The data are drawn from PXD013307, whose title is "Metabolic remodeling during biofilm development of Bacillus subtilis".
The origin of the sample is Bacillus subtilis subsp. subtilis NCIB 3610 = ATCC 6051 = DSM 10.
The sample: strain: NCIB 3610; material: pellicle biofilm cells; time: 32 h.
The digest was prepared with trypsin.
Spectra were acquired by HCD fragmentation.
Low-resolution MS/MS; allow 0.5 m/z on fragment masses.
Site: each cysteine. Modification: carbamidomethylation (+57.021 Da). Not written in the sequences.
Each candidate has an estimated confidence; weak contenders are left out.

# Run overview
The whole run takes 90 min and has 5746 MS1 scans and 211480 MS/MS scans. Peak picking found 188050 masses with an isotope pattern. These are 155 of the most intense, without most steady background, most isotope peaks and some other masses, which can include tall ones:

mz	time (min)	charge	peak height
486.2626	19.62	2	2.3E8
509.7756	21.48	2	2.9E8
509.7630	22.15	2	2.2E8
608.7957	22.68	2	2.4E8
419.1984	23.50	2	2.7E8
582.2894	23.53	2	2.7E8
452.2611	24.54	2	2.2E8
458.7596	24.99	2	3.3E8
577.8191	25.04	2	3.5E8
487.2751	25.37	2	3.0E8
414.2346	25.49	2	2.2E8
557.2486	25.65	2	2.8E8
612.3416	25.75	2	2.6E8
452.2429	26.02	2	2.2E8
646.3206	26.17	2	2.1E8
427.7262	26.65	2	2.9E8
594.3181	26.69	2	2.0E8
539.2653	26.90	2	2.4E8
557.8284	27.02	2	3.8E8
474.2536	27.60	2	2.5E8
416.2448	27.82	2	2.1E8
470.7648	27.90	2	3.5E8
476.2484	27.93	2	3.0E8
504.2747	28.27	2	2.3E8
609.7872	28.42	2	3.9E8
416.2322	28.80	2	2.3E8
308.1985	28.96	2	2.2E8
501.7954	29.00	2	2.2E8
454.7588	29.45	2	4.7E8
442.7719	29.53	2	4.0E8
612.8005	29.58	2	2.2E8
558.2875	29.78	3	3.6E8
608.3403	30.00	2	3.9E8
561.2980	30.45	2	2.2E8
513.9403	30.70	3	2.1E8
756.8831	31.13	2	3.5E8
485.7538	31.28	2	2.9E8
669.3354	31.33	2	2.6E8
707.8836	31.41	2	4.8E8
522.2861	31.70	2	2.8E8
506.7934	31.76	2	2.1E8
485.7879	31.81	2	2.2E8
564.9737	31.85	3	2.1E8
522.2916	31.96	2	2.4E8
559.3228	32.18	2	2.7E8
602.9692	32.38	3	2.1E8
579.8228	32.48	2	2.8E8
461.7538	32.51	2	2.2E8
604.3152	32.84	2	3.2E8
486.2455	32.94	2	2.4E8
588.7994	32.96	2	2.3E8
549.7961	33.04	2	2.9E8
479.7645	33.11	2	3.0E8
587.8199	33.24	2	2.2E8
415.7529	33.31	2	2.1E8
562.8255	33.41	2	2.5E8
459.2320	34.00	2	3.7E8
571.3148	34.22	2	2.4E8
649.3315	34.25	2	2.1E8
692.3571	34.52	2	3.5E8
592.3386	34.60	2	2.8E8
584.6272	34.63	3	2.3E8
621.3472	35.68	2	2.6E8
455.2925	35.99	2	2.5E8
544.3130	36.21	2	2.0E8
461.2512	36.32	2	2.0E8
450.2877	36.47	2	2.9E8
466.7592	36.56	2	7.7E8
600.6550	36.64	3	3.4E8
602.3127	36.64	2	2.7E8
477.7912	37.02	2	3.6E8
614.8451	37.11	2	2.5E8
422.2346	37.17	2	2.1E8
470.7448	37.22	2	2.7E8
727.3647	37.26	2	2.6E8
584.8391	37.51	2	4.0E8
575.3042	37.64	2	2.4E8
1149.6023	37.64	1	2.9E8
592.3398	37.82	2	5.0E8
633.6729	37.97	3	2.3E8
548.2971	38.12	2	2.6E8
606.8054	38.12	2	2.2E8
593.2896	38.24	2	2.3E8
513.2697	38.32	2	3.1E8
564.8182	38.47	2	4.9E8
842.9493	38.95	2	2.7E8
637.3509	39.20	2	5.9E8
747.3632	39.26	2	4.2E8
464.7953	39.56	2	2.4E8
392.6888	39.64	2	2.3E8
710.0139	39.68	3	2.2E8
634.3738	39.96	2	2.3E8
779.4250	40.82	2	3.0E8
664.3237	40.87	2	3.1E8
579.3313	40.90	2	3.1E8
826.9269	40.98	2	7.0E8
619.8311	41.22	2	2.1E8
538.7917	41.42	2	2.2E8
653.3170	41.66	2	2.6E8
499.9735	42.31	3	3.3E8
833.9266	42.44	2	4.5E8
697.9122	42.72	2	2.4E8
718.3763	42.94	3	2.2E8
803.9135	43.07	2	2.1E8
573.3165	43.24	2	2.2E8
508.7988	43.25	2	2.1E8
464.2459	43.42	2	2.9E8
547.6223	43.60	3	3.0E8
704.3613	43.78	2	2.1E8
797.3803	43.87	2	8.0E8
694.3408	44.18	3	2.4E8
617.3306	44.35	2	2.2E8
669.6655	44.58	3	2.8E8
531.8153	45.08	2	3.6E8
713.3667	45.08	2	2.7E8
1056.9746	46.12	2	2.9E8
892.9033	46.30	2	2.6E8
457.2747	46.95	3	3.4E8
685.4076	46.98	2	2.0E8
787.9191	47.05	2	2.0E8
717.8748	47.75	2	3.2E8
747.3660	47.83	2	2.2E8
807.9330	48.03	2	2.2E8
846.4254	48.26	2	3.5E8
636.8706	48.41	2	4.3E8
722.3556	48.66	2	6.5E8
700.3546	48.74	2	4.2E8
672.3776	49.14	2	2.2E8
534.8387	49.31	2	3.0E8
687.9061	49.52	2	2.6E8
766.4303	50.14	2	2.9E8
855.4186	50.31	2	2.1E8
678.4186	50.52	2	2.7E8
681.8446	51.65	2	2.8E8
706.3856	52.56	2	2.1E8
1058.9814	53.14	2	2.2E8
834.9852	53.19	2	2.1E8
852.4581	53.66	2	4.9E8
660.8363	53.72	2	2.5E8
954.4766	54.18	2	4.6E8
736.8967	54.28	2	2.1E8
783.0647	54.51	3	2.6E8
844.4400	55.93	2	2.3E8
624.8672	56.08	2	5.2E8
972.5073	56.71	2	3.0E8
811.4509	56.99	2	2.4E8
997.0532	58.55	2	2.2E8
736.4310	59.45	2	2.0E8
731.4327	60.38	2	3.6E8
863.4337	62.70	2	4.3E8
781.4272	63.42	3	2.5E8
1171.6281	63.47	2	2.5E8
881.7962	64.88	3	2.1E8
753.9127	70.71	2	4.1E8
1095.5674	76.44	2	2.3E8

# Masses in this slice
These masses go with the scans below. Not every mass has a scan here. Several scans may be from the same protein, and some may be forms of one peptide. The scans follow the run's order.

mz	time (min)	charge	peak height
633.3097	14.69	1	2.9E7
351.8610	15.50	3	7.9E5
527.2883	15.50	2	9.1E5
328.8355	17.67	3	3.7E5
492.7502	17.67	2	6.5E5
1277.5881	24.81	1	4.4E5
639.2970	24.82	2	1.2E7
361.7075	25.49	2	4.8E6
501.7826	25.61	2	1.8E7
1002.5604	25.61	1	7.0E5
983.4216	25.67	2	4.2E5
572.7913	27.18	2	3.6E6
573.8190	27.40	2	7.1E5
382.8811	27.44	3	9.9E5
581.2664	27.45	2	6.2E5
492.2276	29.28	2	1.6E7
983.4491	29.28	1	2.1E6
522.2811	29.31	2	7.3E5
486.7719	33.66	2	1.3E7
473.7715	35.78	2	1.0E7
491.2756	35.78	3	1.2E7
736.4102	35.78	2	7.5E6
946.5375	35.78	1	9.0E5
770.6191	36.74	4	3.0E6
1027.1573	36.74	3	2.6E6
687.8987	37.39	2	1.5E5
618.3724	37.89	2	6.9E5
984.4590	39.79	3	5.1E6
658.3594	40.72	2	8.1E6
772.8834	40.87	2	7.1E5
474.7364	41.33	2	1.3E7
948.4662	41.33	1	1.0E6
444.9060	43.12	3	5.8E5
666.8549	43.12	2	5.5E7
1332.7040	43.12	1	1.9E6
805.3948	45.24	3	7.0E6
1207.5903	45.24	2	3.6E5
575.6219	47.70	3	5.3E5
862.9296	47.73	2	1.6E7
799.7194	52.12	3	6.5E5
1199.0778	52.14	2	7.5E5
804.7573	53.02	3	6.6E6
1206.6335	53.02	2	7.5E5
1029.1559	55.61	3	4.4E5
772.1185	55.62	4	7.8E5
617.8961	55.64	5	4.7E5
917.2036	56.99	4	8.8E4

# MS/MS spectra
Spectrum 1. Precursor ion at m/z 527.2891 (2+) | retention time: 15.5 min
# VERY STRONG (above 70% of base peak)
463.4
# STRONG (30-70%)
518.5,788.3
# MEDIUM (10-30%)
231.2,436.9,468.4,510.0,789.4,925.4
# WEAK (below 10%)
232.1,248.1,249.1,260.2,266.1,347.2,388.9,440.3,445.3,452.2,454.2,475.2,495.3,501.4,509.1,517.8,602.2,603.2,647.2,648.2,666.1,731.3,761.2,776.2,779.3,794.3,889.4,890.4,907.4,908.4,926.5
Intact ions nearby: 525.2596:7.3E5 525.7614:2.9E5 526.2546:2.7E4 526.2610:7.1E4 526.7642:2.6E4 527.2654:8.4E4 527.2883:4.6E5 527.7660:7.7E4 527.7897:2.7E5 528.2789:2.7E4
Ranking:
* KHGEGPTSLK, 99%
From: HTH-type transcriptional regulator CymR (cymR, O34527)
Identified fragments: 248.1 -> b2-H2O, 249.1 -> b2-NH3, 260.2 -> y2, 266.1 -> b2, 347.2 -> y3, 452.2 -> b4, 463.4 -> y9²⁺, 509.1 -> b5, 518.5 -> p-H2O²⁺, 602.2 -> y6, 603.2 -> y6 iso1, 731.3 -> y7, 776.2 -> b8-H2O, 788.3 -> y8, 789.4 -> y8 iso1, 794.3 -> b8, 889.4 -> b9-H2O, 925.4 -> y9, 926.5 -> y9 iso1

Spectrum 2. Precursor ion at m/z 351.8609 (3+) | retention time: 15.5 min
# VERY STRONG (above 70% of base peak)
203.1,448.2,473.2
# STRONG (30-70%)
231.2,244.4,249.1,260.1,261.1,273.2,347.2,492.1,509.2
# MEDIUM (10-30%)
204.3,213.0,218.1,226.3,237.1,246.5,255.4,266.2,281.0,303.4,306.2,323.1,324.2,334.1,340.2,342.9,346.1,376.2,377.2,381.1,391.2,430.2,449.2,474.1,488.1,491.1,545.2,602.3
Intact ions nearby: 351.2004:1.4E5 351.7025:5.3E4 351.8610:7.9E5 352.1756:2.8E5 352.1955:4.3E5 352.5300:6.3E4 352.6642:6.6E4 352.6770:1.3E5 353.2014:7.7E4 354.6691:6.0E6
Same neutral mass as scan 1, at another charge and at about the same time. The peaks in common include scan 1's b2, b5, y2, y3 and y6.
Ranking:
* KHGEGPTSLK, 99%
From: HTH-type transcriptional regulator CymR (cymR, O34527)
Identified fragments: 249.1 -> b2-NH3, 255.4 -> b5²⁺, 260.1 -> y2, 266.2 -> b2, 273.2 -> y5²⁺, 306.2 -> b3-NH3, 323.1 -> b3, 347.2 -> y3, 430.2 -> y4-H2O, 448.2 -> y4, 449.2 -> y4 iso1, 509.2 -> b5, 545.2 -> y5, 602.3 -> y6

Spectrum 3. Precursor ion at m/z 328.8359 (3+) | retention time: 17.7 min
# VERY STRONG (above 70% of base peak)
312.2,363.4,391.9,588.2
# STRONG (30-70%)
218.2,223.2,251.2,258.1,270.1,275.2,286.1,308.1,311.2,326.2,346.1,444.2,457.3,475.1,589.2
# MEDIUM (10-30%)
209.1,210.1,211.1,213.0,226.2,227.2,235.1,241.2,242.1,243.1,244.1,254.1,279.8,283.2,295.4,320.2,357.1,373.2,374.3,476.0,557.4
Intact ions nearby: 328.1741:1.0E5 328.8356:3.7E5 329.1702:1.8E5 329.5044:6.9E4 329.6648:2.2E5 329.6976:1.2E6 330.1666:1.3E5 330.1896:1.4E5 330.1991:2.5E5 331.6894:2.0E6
Ranking:
* AMGHIEAGAK, 99%
From: Glyceraldehyde-3-phosphate dehydrogenase 2 (gapB, O34425)
Identified fragments: 218.2 -> y2, 275.2 -> y3, 320.2 -> b6²⁺, 346.1 -> y4, 363.4 -> y7²⁺, 391.9 -> y8²⁺, 457.3 -> y9²⁺, 475.1 -> y5, 476.0 -> y5 iso1, 588.2 -> y6, 589.2 -> y6 iso1

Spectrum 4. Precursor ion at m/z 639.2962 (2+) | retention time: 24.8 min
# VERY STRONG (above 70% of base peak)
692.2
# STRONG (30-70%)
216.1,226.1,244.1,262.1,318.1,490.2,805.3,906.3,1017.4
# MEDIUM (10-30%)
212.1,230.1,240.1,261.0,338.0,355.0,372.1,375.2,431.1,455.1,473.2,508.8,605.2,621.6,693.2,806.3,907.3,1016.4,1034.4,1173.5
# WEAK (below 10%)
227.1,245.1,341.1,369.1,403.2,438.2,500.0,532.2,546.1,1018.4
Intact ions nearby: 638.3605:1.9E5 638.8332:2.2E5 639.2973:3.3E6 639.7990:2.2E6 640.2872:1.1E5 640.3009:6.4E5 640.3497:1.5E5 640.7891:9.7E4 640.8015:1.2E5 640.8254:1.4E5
Ranking:
* NEQTLSDDIDK, 99%
From: L-cystine-binding protein TcyK (tcyK, O34852)
Identified fragments: 216.1 -> a2, 226.1 -> b2-H2O, 244.1 -> b2, 262.1 -> y2, 355.0 -> b3-NH3, 372.1 -> b3, 375.2 -> y3, 403.2 -> y7²⁺, 455.1 -> b4-H2O, 473.2 -> b4, 490.2 -> y4, 605.2 -> y5, 692.2 -> y6, 693.2 -> y6 iso1, 805.3 -> y7, 806.3 -> y7 iso1, 906.3 -> y8, 907.3 -> y8 iso1, 1016.4 -> b9, 1017.4 -> y9-NH3, 1018.4 -> y9-NH3 iso1, 1034.4 -> y9

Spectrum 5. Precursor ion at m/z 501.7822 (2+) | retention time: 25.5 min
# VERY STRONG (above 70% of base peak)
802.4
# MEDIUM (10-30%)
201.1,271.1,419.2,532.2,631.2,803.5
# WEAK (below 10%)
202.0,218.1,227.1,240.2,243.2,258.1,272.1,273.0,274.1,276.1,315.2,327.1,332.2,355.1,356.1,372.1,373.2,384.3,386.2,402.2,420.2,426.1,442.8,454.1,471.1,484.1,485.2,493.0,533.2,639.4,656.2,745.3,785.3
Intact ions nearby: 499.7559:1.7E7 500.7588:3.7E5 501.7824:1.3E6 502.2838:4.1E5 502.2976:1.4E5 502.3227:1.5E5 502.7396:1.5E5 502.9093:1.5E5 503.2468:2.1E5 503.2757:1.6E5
Ranking:
* TVGNVLSNAK, 99%
From: L-cystine-binding protein TcyK (tcyK, O34852)
Identified fragments: 201.1 -> b2, 218.1 -> y2, 240.2 -> b3-H2O, 258.1 -> b3, 315.2 -> y3-NH3, 332.2 -> y3, 355.1 -> b4-NH3, 372.1 -> b4, 419.2 -> y4, 420.2 -> y4 iso1, 471.1 -> b5, 532.2 -> y5, 533.2 -> y5 iso1, 631.2 -> y6, 745.3 -> y7, 785.3 -> b8, 802.4 -> y8, 803.5 -> y8 iso1

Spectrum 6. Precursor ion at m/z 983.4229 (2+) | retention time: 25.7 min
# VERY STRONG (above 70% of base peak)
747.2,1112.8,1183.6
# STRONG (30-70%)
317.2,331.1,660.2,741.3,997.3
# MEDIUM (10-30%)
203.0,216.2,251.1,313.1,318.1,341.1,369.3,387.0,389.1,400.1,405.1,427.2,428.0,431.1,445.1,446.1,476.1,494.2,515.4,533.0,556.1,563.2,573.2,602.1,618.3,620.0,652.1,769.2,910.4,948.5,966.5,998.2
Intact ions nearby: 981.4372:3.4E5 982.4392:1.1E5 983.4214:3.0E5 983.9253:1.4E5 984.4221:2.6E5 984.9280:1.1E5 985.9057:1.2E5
Ranking:
* SDSDAGSYADSYSSQQGIK, 99%
From: Flagellar M-ring protein (fliF, P23447)
Identified fragments: 203.0 -> b2, 317.2 -> y3, 387.0 -> b4-H2O, 405.1 -> b4, 427.2 -> y4-H2O, 445.1 -> y4, 476.1 -> b5, 533.0 -> b6, 556.1 -> y5-NH3, 573.2 -> y5, 602.1 -> b7-H2O, 620.0 -> b7, 660.2 -> y6, 747.2 -> y7, 910.4 -> y8, 997.3 -> y9, 998.2 -> y9 iso1, 1112.8 -> y10, 1183.6 -> y11

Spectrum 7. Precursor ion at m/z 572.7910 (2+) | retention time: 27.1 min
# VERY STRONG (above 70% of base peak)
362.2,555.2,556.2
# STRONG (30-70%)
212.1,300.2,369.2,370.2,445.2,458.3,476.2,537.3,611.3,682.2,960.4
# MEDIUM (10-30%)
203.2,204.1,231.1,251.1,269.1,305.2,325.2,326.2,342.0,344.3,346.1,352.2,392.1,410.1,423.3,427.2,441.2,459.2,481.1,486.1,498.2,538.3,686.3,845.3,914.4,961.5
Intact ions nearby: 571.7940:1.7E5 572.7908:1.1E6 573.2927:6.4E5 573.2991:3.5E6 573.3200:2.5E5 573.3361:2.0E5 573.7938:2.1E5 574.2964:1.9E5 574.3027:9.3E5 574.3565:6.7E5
Ranking:
* TEDIVEPVDK, 90%
From: Flagellar M-ring protein (fliF, P23447)
Identified fragments: 203.2 -> a2, 231.1 -> b2, 346.1 -> b3, 441.2 -> b4-H2O or y4-NH3, 458.3 -> y4, 686.3 -> y6, 914.4 -> y8

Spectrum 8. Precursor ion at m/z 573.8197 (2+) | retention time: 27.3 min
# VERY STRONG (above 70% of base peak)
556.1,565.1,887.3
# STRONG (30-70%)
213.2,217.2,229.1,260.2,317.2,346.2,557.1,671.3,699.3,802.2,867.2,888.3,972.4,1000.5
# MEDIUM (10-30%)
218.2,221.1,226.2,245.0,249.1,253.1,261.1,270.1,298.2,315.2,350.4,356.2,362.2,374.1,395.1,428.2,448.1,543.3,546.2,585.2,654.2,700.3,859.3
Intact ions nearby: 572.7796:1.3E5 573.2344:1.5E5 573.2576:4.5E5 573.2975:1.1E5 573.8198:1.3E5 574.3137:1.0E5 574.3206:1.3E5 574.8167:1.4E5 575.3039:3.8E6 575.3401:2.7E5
Ranking:
* LRDTVNMGLK, 99%
From: Pyrophosphatase PpaX (ppaX, Q9JMQ2)
Identified fragments: 253.1 -> b2-NH3, 260.2 -> y2, 270.1 -> b2, 317.2 -> y3, 448.1 -> y4, 565.1 -> p-H2O²⁺, 585.2 -> b5, 699.3 -> b6, 700.3 -> b6 iso1, 859.3 -> y8-H2O, 887.3 -> b8, 888.3 -> b8 iso1, 1000.5 -> b9

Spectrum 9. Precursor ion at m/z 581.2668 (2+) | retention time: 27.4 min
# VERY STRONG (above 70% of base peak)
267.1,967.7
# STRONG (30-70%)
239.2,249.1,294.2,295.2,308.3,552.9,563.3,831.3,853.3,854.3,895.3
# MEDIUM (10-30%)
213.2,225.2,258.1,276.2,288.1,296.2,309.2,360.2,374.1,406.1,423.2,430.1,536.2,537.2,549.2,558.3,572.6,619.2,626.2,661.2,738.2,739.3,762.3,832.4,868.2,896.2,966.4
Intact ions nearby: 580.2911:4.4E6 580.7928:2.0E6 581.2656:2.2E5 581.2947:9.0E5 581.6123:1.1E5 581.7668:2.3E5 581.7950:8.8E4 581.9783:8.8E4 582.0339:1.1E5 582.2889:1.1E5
Ranking:
* HEPDFM(ox)LEK, 85%
* another sequence or form, 15%
From: Pyrophosphatase PpaX (ppaX, Q9JMQ2)
Identified fragments: 239.2 -> a2, 249.1 -> b2-H2O, 258.1 -> y2-H2O, 267.1 -> b2, 276.2 -> y2, 536.2 -> y4, 626.2 -> b5, 868.2 -> b7-H2O, 895.3 -> y7, 896.2 -> y7 iso1

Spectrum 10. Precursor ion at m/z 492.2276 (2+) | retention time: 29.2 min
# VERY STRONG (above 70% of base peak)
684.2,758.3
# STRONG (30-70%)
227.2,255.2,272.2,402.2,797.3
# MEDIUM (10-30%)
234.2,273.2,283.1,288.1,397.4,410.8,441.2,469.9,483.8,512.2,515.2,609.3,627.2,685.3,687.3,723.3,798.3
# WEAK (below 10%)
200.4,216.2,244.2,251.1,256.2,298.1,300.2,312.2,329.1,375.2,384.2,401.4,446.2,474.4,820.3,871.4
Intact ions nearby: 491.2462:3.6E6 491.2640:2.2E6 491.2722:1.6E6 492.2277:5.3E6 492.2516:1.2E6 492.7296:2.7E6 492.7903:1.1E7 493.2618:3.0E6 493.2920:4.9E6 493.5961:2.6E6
Ranking:
* WLGDDYSK, 99%
From: L-cystine-binding protein TcyK (tcyK, O34852)
Identified fragments: 216.2 -> y2-H2O, 234.2 -> y2, 272.2 -> a2, 300.2 -> b2, 329.1 -> a3, 397.4 -> y3, 512.2 -> y4, 609.3 -> y5-H2O, 627.2 -> y5, 684.2 -> y6, 685.3 -> y6 iso1, 797.3 -> y7, 798.3 -> y7 iso1

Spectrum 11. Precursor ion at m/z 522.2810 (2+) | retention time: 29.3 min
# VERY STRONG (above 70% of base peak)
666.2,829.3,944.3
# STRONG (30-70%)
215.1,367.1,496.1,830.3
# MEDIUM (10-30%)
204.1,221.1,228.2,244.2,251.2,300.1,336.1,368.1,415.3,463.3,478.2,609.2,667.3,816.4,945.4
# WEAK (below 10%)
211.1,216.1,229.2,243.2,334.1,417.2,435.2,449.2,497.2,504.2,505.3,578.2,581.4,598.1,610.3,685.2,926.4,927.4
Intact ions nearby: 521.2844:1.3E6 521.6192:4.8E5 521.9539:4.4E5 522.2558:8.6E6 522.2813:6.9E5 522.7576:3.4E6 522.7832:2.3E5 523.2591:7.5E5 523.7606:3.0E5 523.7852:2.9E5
Ranking:
* VQMAAEGLPK, 90%
From: Flagellar M-ring protein (fliF, P23447)
Identified fragments: 211.1 -> b2-NH3, 228.2 -> b2, 244.2 -> y2, 685.2 -> y7, 816.4 -> y8, 926.4 -> y9-H2O, 944.3 -> y9, 945.4 -> y9 iso1

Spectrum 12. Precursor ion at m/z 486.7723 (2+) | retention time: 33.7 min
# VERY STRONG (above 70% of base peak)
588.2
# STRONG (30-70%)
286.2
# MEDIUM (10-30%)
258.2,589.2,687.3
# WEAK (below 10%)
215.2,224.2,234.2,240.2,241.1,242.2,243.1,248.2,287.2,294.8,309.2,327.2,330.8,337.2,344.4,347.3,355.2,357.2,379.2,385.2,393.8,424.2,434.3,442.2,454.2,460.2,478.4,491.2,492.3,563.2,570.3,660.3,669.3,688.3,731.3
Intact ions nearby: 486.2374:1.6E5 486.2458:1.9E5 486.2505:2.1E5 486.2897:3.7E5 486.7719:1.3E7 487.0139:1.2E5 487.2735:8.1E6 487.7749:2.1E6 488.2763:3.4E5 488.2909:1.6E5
Ranking:
* DGLVPGSLSK, 99%
From: Branched-chain amino acid permease BcaP (bcaP, O07576)
Identified fragments: 234.2 -> y2, 258.2 -> a3, 286.2 -> b3, 294.8 -> y6²⁺, 347.3 -> y3, 357.2 -> a4, 385.2 -> b4, 434.3 -> y4, 491.2 -> y5, 492.3 -> y5 iso1, 570.3 -> y6-H2O, 588.2 -> y6, 589.2 -> y6 iso1, 687.3 -> y7, 688.3 -> y7 iso1

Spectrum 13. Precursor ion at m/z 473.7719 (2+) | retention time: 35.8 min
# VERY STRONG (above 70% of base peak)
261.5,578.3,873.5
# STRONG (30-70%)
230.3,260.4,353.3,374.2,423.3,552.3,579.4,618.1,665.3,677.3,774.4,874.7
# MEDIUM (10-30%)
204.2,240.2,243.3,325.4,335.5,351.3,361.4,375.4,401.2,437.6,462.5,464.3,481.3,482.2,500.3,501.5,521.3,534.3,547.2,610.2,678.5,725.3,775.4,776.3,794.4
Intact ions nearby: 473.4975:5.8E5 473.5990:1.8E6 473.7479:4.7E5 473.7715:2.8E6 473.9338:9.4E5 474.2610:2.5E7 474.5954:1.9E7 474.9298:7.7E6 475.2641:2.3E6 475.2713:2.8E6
Ranking:
* TAGVAWTIK, 99%
From: Pyrophosphatase PpaX (ppaX, Q9JMQ2)
Identified fragments: 230.3 -> b3, 243.3 -> y2-NH3, 260.4 -> y2, 361.4 -> y3, 423.3 -> y8²⁺, 547.2 -> y4, 774.4 -> y7, 775.4 -> y7 iso1

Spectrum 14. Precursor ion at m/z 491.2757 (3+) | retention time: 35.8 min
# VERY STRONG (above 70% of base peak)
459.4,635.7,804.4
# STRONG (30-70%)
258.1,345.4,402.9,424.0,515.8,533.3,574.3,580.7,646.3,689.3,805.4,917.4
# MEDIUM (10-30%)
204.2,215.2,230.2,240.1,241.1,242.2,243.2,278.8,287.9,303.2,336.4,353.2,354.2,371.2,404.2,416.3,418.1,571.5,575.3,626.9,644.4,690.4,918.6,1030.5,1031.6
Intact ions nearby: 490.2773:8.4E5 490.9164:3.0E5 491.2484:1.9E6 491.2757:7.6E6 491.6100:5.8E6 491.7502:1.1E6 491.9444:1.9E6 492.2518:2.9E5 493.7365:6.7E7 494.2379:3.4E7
Ranking:
* ALQEIIDDGTLKR, 99%
From: L-cystine-binding protein TcyK (tcyK, O34852)
Identified fragments: 287.9 -> y5²⁺, 303.2 -> y2, 336.4 -> y6-H2O²⁺, 345.4 -> y6²⁺, 402.9 -> y7²⁺, 416.3 -> y3, 459.4 -> y8²⁺, 515.8 -> y9²⁺, 571.5 -> y10-H2O²⁺, 574.3 -> y5, 575.3 -> y5 iso1, 580.7 -> y10²⁺, 644.4 -> y11²⁺, 689.3 -> y6, 690.4 -> y6 iso1, 804.4 -> y7, 805.4 -> y7 iso1, 917.4 -> y8, 918.6 -> y8 iso1, 1030.5 -> y9, 1031.6 -> y9 iso1

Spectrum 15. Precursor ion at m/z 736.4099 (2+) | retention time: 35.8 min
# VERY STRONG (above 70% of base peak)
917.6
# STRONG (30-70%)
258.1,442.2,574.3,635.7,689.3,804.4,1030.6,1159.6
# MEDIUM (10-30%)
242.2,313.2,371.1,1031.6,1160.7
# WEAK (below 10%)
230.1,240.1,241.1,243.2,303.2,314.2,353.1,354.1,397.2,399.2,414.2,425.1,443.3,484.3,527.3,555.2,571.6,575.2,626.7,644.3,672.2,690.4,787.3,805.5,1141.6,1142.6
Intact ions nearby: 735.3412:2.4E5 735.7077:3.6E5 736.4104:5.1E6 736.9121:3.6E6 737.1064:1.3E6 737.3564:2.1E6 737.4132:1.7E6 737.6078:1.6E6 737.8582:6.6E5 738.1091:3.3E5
Same neutral mass as scan 14, at another charge and at about the same time. The peaks in common include scan 14's y2, y5, y6, y7, y8, y9 and y11²⁺.
Ranking:
* ALQEIIDDGTLKR, 99%
From: L-cystine-binding protein TcyK (tcyK, O34852)
Identified fragments: 303.2 -> y2, 313.2 -> b3, 399.2 -> y3-NH3, 414.2 -> a4, 425.1 -> b4-NH3, 442.2 -> b4, 443.3 -> b4 iso1, 527.3 -> a5, 555.2 -> b5, 574.3 -> y5, 575.2 -> y5 iso1, 644.3 -> y11²⁺, 689.3 -> y6, 690.4 -> y6 iso1, 787.3 -> y7-NH3, 804.4 -> y7, 805.5 -> y7 iso1, 917.6 -> y8, 1030.6 -> y9, 1031.6 -> y9 iso1, 1159.6 -> y10, 1160.7 -> y10 iso1

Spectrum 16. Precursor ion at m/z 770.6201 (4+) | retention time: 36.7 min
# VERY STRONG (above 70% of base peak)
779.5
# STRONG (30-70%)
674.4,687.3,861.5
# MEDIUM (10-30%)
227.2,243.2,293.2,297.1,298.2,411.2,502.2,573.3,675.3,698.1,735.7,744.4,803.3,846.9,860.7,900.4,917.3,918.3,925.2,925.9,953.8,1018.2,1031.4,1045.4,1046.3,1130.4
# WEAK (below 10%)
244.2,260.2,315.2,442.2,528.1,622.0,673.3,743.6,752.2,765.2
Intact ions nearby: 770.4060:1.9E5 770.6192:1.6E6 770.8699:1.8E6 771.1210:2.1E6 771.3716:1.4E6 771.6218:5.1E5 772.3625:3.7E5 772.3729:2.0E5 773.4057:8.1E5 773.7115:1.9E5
Ranking:
* KWNEDNGRPFEIAYEGQGANETANQLK, 99%
From: L-cystine-binding protein TcyK (tcyK, O34852)
Identified fragments: 260.2 -> y2, 297.1 -> b2-H2O, 315.2 -> b2, 411.2 -> b3-H2O, 502.2 -> y4, 573.3 -> y5, 674.4 -> y6, 675.3 -> y6 iso1, 687.3 -> b11²⁺, 698.1 -> b18³⁺, 765.2 -> y21³⁺, 779.5 -> b13²⁺, 803.3 -> y7, 900.4 -> y8-NH3, 917.3 -> y8, 925.9 -> b15²⁺, 953.8 -> b16²⁺, 1018.2 -> b17²⁺, 1031.4 -> y19-H2O²⁺, 1045.4 -> y10, 1046.3 -> y10 iso1, 1130.4 -> b20-NH3²⁺ or b20-H2O²⁺

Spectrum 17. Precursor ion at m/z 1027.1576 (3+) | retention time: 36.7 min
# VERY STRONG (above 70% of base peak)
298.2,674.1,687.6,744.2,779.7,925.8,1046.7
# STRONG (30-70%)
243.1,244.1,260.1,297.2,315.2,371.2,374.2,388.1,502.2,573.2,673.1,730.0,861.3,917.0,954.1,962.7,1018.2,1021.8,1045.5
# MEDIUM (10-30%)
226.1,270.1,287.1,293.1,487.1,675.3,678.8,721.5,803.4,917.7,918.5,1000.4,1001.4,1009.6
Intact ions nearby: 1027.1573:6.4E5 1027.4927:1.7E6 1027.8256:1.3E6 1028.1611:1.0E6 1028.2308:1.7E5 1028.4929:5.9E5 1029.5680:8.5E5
Same neutral mass as scan 16, at another charge and at about the same time. Recurring here: scan 16's b16²⁺, b17²⁺, y2, y4, y5, y6, y7 and y10.
Ranking:
* KWNEDNGRPFEIAYEGQGANETANQLK, 99%
From: L-cystine-binding protein TcyK (tcyK, O34852)
Identified fragments: 260.1 -> y2, 287.1 -> a2 or y5²⁺, 315.2 -> b2, 388.1 -> y3, 502.2 -> y4, 573.2 -> y5, 673.1 -> b5, 674.1 -> y6, 675.3 -> y6 iso1, 779.7 -> b13²⁺, 803.4 -> y7, 861.3 -> b14²⁺, 925.8 -> b15²⁺, 954.1 -> b16²⁺, 1000.4 -> b8, 1018.2 -> b17²⁺, 1045.5 -> y10, 1046.7 -> b18²⁺

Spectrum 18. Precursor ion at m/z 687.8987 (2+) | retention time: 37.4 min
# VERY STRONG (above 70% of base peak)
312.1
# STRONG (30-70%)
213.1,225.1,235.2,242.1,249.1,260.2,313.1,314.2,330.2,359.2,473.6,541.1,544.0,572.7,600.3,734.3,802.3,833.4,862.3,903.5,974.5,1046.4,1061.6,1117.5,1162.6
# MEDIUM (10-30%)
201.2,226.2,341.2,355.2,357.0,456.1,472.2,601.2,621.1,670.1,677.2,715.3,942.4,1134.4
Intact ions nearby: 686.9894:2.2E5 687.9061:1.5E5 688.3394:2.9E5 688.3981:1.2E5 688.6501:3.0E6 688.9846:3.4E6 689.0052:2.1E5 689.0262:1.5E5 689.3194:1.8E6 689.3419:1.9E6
Ranking:
* VITSATSN(deam)GALVLK, 90%
From: L-cystine-binding protein TcyK (tcyK, O34852)
Identified fragments: 213.1 -> b2, 242.1 -> y2-H2O, 260.2 -> y2, 314.2 -> b3, 341.2 -> y3-H2O, 359.2 -> y3, 472.2 -> b5, 600.3 -> y6, 715.3 -> y7, 802.3 -> y8, 903.5 -> y9, 974.5 -> y10, 1061.6 -> y11, 1162.6 -> y12

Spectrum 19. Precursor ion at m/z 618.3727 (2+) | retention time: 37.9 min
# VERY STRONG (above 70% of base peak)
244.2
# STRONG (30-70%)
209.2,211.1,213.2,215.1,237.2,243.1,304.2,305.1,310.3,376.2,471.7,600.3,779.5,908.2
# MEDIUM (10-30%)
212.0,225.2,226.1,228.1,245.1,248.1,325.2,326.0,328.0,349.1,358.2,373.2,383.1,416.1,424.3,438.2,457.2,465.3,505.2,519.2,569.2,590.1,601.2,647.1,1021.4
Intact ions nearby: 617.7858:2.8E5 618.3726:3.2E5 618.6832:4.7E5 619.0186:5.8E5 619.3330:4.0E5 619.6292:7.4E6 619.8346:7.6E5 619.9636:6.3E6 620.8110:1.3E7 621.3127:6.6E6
Ranking:
* KAGFTLGIVTTK, 90%
From: Pyrophosphatase PpaX (ppaX, Q9JMQ2)
Identified fragments: 248.1 -> y2, 349.1 -> y3, 505.2 -> b5, 600.3 -> b6-H2O, 601.2 -> b6-H2O iso1

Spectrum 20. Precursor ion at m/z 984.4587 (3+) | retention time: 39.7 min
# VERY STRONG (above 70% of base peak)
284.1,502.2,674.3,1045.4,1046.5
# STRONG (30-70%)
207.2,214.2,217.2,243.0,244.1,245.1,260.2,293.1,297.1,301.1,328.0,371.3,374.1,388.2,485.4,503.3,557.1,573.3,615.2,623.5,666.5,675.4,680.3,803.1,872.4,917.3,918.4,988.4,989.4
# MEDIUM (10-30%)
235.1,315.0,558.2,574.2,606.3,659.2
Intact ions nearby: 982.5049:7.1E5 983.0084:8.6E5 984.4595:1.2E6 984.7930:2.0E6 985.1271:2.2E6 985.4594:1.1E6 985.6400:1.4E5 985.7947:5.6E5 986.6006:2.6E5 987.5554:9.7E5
Compared with scan 17, the neutral mass is about 128.10 Da lighter. Shared peaks include that scan's y2, y3, y4, y5, y6 and y10. Moved by the same mass: that scan's b8 to 872.4 (b7 here).
Ranking:
* WNEDNGRPFEIAYEGQGANETANQLK, 99%
From: L-cystine-binding protein TcyK (tcyK, O34852)
Identified fragments: 260.2 -> y2, 301.1 -> b2, 388.2 -> y3, 485.4 -> b8²⁺, 502.2 -> y4, 503.3 -> y4 iso1, 573.3 -> y5, 659.2 -> b5, 674.3 -> y6, 680.3 -> y13²⁺, 872.4 -> b7, 917.3 -> y8, 988.4 -> y9, 989.4 -> y9 iso1, 1045.4 -> y10

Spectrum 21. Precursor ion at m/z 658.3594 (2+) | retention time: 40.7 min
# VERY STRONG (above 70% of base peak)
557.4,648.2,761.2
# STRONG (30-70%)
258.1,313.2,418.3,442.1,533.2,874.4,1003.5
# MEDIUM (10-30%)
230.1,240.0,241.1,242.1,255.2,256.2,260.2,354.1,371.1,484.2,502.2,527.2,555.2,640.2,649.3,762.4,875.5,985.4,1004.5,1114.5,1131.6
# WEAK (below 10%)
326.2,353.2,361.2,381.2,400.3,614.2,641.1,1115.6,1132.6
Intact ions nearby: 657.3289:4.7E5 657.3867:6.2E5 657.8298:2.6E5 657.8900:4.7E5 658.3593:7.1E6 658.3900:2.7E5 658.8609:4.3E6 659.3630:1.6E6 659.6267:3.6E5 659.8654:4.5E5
Compared with scan 15, the neutral mass is about 156.10 Da lighter. Shared peaks include scan 15's b3, b4 and b5. Shifted by that mass: that scan's y5 to 418.3 (y4 here), y6 to 533.2 (y5 here), y7 to 648.2 (y6 here), y8 to 761.2 (y7 here), y9 to 874.4 (y8 here).
Ranking:
* ALQEIIDDGTLK, 99%
From: L-cystine-binding protein TcyK (tcyK, O34852)
Identified fragments: 242.1 -> y2-H2O, 260.2 -> y2, 313.2 -> b3, 361.2 -> y3, 381.2 -> y7²⁺, 400.3 -> y4-H2O, 418.3 -> y4, 442.1 -> b4, 502.2 -> y9²⁺, 527.2 -> a5, 533.2 -> y5, 555.2 -> b5, 648.2 -> y6, 761.2 -> y7, 762.4 -> y7 iso1, 874.4 -> y8, 875.5 -> y8 iso1, 985.4 -> y9-H2O, 1003.5 -> y9, 1004.5 -> y9 iso1, 1114.5 -> y10-NH3, 1115.6 -> y10-NH3 iso1, 1131.6 -> y10, 1132.6 -> y10 iso1

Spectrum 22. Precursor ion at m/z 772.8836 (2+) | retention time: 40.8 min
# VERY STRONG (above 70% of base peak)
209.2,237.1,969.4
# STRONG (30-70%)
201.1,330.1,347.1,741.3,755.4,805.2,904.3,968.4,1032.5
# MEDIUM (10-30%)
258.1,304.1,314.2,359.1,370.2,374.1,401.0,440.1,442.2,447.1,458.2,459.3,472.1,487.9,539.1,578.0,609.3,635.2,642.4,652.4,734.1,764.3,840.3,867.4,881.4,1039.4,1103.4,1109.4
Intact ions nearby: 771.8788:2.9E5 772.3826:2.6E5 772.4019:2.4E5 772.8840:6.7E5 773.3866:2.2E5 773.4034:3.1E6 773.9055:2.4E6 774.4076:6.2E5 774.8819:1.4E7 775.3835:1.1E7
Ranking:
* HVQSLLGTMMGQDK, 90%
From: Flagellar M-ring protein (fliF, P23447)
Identified fragments: 209.2 -> a2, 237.1 -> b2, 347.1 -> b3-H2O, 447.1 -> y4, 578.0 -> y5, 642.4 -> b12²⁺, 867.4 -> y8

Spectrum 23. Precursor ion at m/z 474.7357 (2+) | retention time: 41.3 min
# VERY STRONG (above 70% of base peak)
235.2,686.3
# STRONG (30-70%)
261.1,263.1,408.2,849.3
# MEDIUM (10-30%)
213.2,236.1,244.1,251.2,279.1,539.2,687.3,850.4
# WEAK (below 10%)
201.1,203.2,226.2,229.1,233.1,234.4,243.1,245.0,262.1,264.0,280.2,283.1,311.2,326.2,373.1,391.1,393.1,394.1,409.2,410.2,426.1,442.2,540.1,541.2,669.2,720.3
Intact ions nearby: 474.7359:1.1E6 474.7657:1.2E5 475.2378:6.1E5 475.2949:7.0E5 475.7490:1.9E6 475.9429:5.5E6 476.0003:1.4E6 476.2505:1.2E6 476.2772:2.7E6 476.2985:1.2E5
Ranking:
* VYFMFNK, 99%
From: L-cystine-binding protein TcyK (tcyK, O34852) (or a close relative)
Identified fragments: 235.2 -> a2, 243.1 -> y2-H2O, 244.1 -> y2-NH3, 261.1 -> y2, 263.1 -> b2, 391.1 -> y3-NH3, 408.2 -> y3, 409.2 -> y3 iso1, 410.2 -> b3, 539.2 -> y4, 540.1 -> y4 iso1, 541.2 -> b4, 669.2 -> y5-NH3, 686.3 -> y5, 687.3 -> y5 iso1, 849.3 -> y6, 850.4 -> y6 iso1

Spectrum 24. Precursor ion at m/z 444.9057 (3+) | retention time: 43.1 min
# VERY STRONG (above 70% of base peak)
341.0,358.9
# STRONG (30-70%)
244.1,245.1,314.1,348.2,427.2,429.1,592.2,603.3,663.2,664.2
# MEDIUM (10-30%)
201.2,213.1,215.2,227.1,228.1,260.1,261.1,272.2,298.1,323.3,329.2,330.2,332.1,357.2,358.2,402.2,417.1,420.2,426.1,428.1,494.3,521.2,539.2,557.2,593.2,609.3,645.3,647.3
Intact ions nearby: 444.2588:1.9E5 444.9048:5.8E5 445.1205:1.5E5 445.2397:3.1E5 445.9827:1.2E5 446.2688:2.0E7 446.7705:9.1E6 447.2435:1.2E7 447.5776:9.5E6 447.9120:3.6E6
Ranking:
* SIQDLIAATSGEK, 99%
From: Branched-chain amino acid permease BcaP (bcaP, O07576)
Identified fragments: 201.2 -> b2, 329.2 -> b3, 332.1 -> y7²⁺, 402.2 -> y4-H2O, 420.2 -> y4, 427.2 -> b4-NH3, 521.2 -> y5, 557.2 -> b5, 592.2 -> y6, 663.2 -> y7

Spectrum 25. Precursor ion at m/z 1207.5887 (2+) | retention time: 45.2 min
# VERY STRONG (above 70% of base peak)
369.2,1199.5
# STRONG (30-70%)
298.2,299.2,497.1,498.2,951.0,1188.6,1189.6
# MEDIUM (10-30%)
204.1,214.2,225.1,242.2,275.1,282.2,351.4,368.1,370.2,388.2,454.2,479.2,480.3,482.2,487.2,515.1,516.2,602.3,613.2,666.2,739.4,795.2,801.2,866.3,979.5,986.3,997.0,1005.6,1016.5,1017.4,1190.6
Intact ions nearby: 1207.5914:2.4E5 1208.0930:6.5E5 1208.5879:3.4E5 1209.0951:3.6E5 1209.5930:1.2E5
Ranking:
* QLGSEPAEAIMVGDNYHDVLAGK, 99%
From: Pyrophosphatase PpaX (ppaX, Q9JMQ2)
Identified fragments: 204.1 -> y2, 214.2 -> a2, 225.1 -> b2-NH3, 242.2 -> b2, 275.1 -> y3, 282.2 -> b3-NH3, 368.1 -> b4-H2O, 369.2 -> b4-NH3, 388.2 -> y4, 487.2 -> y5 or a5, 497.1 -> b5-H2O, 515.1 -> b5, 602.3 -> y6, 666.2 -> b7-NH3, 739.4 -> y7, 795.2 -> b8-NH3, 866.3 -> b9-NH3 or y16²⁺, 979.5 -> b10-NH3, 1016.5 -> y9, 1017.4 -> y9 iso1, 1188.6 -> y11, 1189.6 -> y11 iso1, 1199.5 -> p-NH3²⁺

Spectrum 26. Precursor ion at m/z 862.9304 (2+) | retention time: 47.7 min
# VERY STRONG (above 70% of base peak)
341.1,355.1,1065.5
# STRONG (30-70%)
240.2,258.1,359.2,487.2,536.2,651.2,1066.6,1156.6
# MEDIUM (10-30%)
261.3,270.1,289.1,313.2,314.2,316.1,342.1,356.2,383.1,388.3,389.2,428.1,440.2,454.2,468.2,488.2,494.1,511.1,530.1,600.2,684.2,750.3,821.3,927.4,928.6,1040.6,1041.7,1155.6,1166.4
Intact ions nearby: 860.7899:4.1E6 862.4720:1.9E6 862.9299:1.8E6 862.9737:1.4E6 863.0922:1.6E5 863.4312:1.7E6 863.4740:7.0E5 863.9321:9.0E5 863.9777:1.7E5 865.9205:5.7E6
Ranking:
* ADATISTPFAVDFQNK, 99%
From: L-cystine-binding protein TcyK (tcyK, O34852)
Identified fragments: 258.1 -> b3, 261.3 -> y2, 341.1 -> b4-H2O, 359.2 -> b4, 454.2 -> b5-H2O, 536.2 -> y4, 651.2 -> y5, 750.3 -> y6, 821.3 -> y7, 1065.5 -> y9, 1066.6 -> y9 iso1, 1166.4 -> y10

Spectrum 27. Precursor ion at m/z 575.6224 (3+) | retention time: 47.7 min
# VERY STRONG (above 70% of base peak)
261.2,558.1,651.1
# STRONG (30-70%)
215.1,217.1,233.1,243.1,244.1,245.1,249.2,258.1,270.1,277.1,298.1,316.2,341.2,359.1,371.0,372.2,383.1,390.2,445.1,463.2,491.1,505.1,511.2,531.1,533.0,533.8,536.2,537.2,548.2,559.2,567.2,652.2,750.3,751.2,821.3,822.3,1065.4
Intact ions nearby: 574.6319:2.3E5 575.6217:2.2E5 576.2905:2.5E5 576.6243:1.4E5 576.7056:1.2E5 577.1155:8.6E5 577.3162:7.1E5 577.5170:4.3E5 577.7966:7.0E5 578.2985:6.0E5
The same neutral mass as scan 26, in a different charge state and at about the same time. Recurring here: that scan's b3, b4, y2, y4, y5, y6, y7 and y9.
Ranking:
* ADATISTPFAVDFQNK, 99%
From: L-cystine-binding protein TcyK (tcyK, O34852)
Identified fragments: 243.1 -> y2-H2O, 258.1 -> b3, 261.2 -> y2, 359.1 -> b4, 536.2 -> y4, 651.1 -> y5, 652.2 -> y5 iso1, 750.3 -> y6, 821.3 -> y7, 822.3 -> y7 iso1, 1065.4 -> y9

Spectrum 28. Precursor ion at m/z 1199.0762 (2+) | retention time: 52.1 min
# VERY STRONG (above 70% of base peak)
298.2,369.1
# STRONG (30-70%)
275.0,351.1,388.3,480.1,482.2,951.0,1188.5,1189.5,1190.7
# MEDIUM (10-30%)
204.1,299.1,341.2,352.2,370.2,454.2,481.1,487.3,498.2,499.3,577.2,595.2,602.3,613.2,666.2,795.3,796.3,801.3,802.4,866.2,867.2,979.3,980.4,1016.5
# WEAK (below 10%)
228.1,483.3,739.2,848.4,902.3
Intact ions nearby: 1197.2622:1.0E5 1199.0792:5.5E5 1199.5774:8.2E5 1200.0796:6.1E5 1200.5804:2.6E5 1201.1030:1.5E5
Against scan 25, this peptide measures about 17.03 Da lighter. The peaks in common include that scan's y2, y3, y4, y6, y7, y9 and y11. Moved by the same mass: scan 25's b5 to 498.2.
Ranking:
* (pyro)-QLGSEPAEAIMVGDNYHDVLAGK, 99%
From: Pyrophosphatase PpaX (ppaX, Q9JMQ2)
Identified fragments: 204.1 -> y2, 275.0 -> y3, 341.2 -> a4, 351.1 -> b4-H2O, 369.1 -> b4, 388.3 -> y4, 480.1 -> b5-H2O, 487.3 -> y5, 498.2 -> b5, 499.3 -> b5 iso1, 577.2 -> b6-H2O, 595.2 -> b6, 602.3 -> y6, 666.2 -> b7, 739.2 -> y7, 795.3 -> b8, 796.3 -> b8 iso1, 848.4 -> b9-H2O, 902.3 -> y8 or y17²⁺, 979.3 -> b10, 1016.5 -> y9, 1188.5 -> y11

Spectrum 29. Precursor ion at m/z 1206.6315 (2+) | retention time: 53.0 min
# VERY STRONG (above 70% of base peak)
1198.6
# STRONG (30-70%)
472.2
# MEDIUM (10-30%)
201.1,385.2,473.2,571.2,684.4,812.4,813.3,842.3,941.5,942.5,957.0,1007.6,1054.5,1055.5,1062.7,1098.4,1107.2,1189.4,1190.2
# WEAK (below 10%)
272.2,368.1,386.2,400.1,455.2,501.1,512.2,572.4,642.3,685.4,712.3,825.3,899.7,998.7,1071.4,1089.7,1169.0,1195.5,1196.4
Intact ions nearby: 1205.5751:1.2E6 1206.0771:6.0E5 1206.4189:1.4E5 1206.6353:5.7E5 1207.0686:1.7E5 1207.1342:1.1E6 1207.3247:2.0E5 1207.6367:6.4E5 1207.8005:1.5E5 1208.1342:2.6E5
Ranking:
* SIAQTNNLSEHYLEQLVSPLR, 99%
From: HTH-type transcriptional regulator CymR (cymR, O34527)
Identified fragments: 201.1 -> b2, 272.2 -> b3, 368.1 -> y3-NH3, 385.2 -> y3, 386.2 -> y3 iso1, 400.1 -> b4, 455.2 -> y4-NH3, 472.2 -> y4, 473.2 -> y4 iso1, 501.1 -> b5, 571.2 -> y5, 684.4 -> y6, 712.3 -> b7-NH3, 812.4 -> y7, 813.3 -> y7 iso1, 825.3 -> b8-NH3, 842.3 -> b8, 899.7 -> y15²⁺, 941.5 -> y8, 1054.5 -> y9, 1195.5 -> b11, 1196.4 -> b11 iso1, 1198.6 -> p-NH3²⁺

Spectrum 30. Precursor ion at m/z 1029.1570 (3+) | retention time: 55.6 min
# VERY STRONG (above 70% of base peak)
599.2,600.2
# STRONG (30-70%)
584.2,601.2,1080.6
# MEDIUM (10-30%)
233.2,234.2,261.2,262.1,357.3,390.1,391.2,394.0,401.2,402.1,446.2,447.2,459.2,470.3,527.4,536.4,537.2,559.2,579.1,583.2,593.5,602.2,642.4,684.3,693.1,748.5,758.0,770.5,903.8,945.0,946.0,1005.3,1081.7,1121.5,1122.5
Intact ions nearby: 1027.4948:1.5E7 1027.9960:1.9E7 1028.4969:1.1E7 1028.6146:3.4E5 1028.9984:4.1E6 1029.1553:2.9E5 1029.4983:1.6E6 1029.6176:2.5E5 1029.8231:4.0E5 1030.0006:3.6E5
Ranking:
* AYNHDMHDSLVTEYETVYETLDALKK, 90%
From: Pyrophosphatase PpaX (ppaX, Q9JMQ2)
Identified fragments: 459.2 -> y4, 536.4 -> b9²⁺, 583.2 -> b5-H2O, 584.2 -> b5-NH3, 642.4 -> b11²⁺, 693.1 -> b12²⁺, 748.5 -> b13-H2O²⁺, 770.5 -> y7-H2O, 903.8 -> b15²⁺, 945.0 -> b16-H2O²⁺, 1080.6 -> y9, 1081.7 -> y9 iso1

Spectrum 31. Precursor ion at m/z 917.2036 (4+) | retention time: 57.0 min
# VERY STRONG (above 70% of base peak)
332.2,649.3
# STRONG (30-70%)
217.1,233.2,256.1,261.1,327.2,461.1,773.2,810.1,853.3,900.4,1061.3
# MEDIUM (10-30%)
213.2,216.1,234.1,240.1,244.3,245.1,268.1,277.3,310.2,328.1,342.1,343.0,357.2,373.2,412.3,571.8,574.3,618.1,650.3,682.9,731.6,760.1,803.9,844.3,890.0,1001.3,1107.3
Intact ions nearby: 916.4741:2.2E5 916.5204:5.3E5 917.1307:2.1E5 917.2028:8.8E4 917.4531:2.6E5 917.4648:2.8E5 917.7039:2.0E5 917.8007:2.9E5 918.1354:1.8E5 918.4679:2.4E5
Ranking:
* VPLVRQMGQYECGPACLTM(ox)ILSYYGSTISLNK, 65%
* VPLVRQM(ox)GQYECGPACLTMILSYYGSTISLNK, 20%
From: MrsT protein (SC09_Contig28orf00138, A0A0D1KUP8)
Identified fragments (best match): 261.1 -> y2, 310.2 -> b3, 357.2 -> y3-NH3, 461.1 -> y4, 574.3 -> y5, 731.6 -> b12²⁺, 760.1 -> b13²⁺, 844.3 -> b15²⁺

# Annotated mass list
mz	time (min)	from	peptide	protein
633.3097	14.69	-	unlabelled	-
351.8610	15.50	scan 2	KHGEGPTSLK	cymR
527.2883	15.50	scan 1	KHGEGPTSLK	cymR
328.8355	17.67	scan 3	AMGHIEAGAK	gapB
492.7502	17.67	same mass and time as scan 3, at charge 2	AMGHIEAGAK	gapB
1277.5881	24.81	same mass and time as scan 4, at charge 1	NEQTLSDDIDK	tcyK
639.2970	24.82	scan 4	NEQTLSDDIDK	tcyK
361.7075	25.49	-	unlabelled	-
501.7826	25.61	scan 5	TVGNVLSNAK	tcyK
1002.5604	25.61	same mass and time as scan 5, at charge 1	TVGNVLSNAK	tcyK
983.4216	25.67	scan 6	SDSDAGSYADSYSSQQGIK	fliF
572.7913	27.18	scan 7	TEDIVEPVDK	fliF
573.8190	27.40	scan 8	LRDTVNMGLK	ppaX
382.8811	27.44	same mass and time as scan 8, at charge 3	LRDTVNMGLK	ppaX
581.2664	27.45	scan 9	HEPDFM(ox)LEK	ppaX
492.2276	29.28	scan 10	WLGDDYSK	tcyK
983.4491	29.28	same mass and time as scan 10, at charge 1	WLGDDYSK	tcyK
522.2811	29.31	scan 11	VQMAAEGLPK	fliF
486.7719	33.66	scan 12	DGLVPGSLSK	bcaP
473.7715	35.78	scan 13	TAGVAWTIK	ppaX
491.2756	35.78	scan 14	ALQEIIDDGTLKR	tcyK
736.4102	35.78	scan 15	ALQEIIDDGTLKR	tcyK
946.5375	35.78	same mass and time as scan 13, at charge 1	TAGVAWTIK	ppaX
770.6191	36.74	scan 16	KWNEDNGRPFEIAYEGQGANETANQLK	tcyK
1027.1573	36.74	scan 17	KWNEDNGRPFEIAYEGQGANETANQLK	tcyK
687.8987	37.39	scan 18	VITSATSN(deam)GALVLK	tcyK
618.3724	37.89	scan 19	KAGFTLGIVTTK	ppaX
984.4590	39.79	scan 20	WNEDNGRPFEIAYEGQGANETANQLK	tcyK
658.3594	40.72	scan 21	ALQEIIDDGTLK	tcyK
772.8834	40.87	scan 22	HVQSLLGTMMGQDK	fliF
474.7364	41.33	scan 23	VYFMFNK	tcyK (or a close relative)
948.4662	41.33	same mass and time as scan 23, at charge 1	VYFMFNK	tcyK (or a close relative)
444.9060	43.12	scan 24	SIQDLIAATSGEK	bcaP
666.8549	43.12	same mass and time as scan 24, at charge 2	SIQDLIAATSGEK	bcaP
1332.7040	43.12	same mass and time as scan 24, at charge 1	SIQDLIAATSGEK	bcaP
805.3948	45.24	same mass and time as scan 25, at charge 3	QLGSEPAEAIMVGDNYHDVLAGK	ppaX
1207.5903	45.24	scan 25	QLGSEPAEAIMVGDNYHDVLAGK	ppaX
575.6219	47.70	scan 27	ADATISTPFAVDFQNK	tcyK
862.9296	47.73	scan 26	ADATISTPFAVDFQNK	tcyK
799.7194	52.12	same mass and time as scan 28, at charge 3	(pyro)-QLGSEPAEAIMVGDNYHDVLAGK	ppaX
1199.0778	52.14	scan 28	(pyro)-QLGSEPAEAIMVGDNYHDVLAGK	ppaX
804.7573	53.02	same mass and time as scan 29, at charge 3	SIAQTNNLSEHYLEQLVSPLR	cymR
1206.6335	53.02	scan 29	SIAQTNNLSEHYLEQLVSPLR	cymR
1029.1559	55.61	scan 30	AYNHDMHDSLVTEYETVYETLDALKK	ppaX
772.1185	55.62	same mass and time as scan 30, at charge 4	AYNHDMHDSLVTEYETVYETLDALKK	ppaX
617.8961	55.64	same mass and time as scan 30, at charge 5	AYNHDMHDSLVTEYETVYETLDALKK	ppaX
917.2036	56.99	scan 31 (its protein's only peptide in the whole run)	VPLVRQMGQYECGPACLTM(ox)ILSYYGSTISLNK (site uncertain)	MrsT protein (A0A0D1KUP8) (rests on one peptide)

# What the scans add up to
- Scans 1, 2 and 29: 2 peptides of HTH-type transcriptional regulator CymR (cymR, O34527). These scans cover residues 20-50 of its 138 residues.
- Scans 4, 5, 10, 14, 15, 16, 17, 18, 20, 21, 23, 26 and 27: 10 peptides of L-cystine-binding protein TcyK (tcyK, O34852). These scans cover residues 148-188, 192-207, 215-255 and 260-267 of its 270 residues. 1 of the peptides could also come from a close relative.
- Scans 6, 7, 11 and 22: 4 peptides of Flagellar M-ring protein (fliF, P23447). These scans cover residues 97-106, 224-242, 252-265 and 282-291 of its 536 residues.
- Scans 8, 9, 13, 19, 25, 28 and 30: 6 peptides of Pyrophosphatase PpaX (ppaX, Q9JMQ2). These scans cover residues 74-120, 153-175, 181-189 and 197-205 of its 216 residues.
- Scans 12 and 24: 2 peptides of Branched-chain amino acid permease BcaP (bcaP, O07576). These scans cover residues 10-22 and 338-347 of its 465 residues.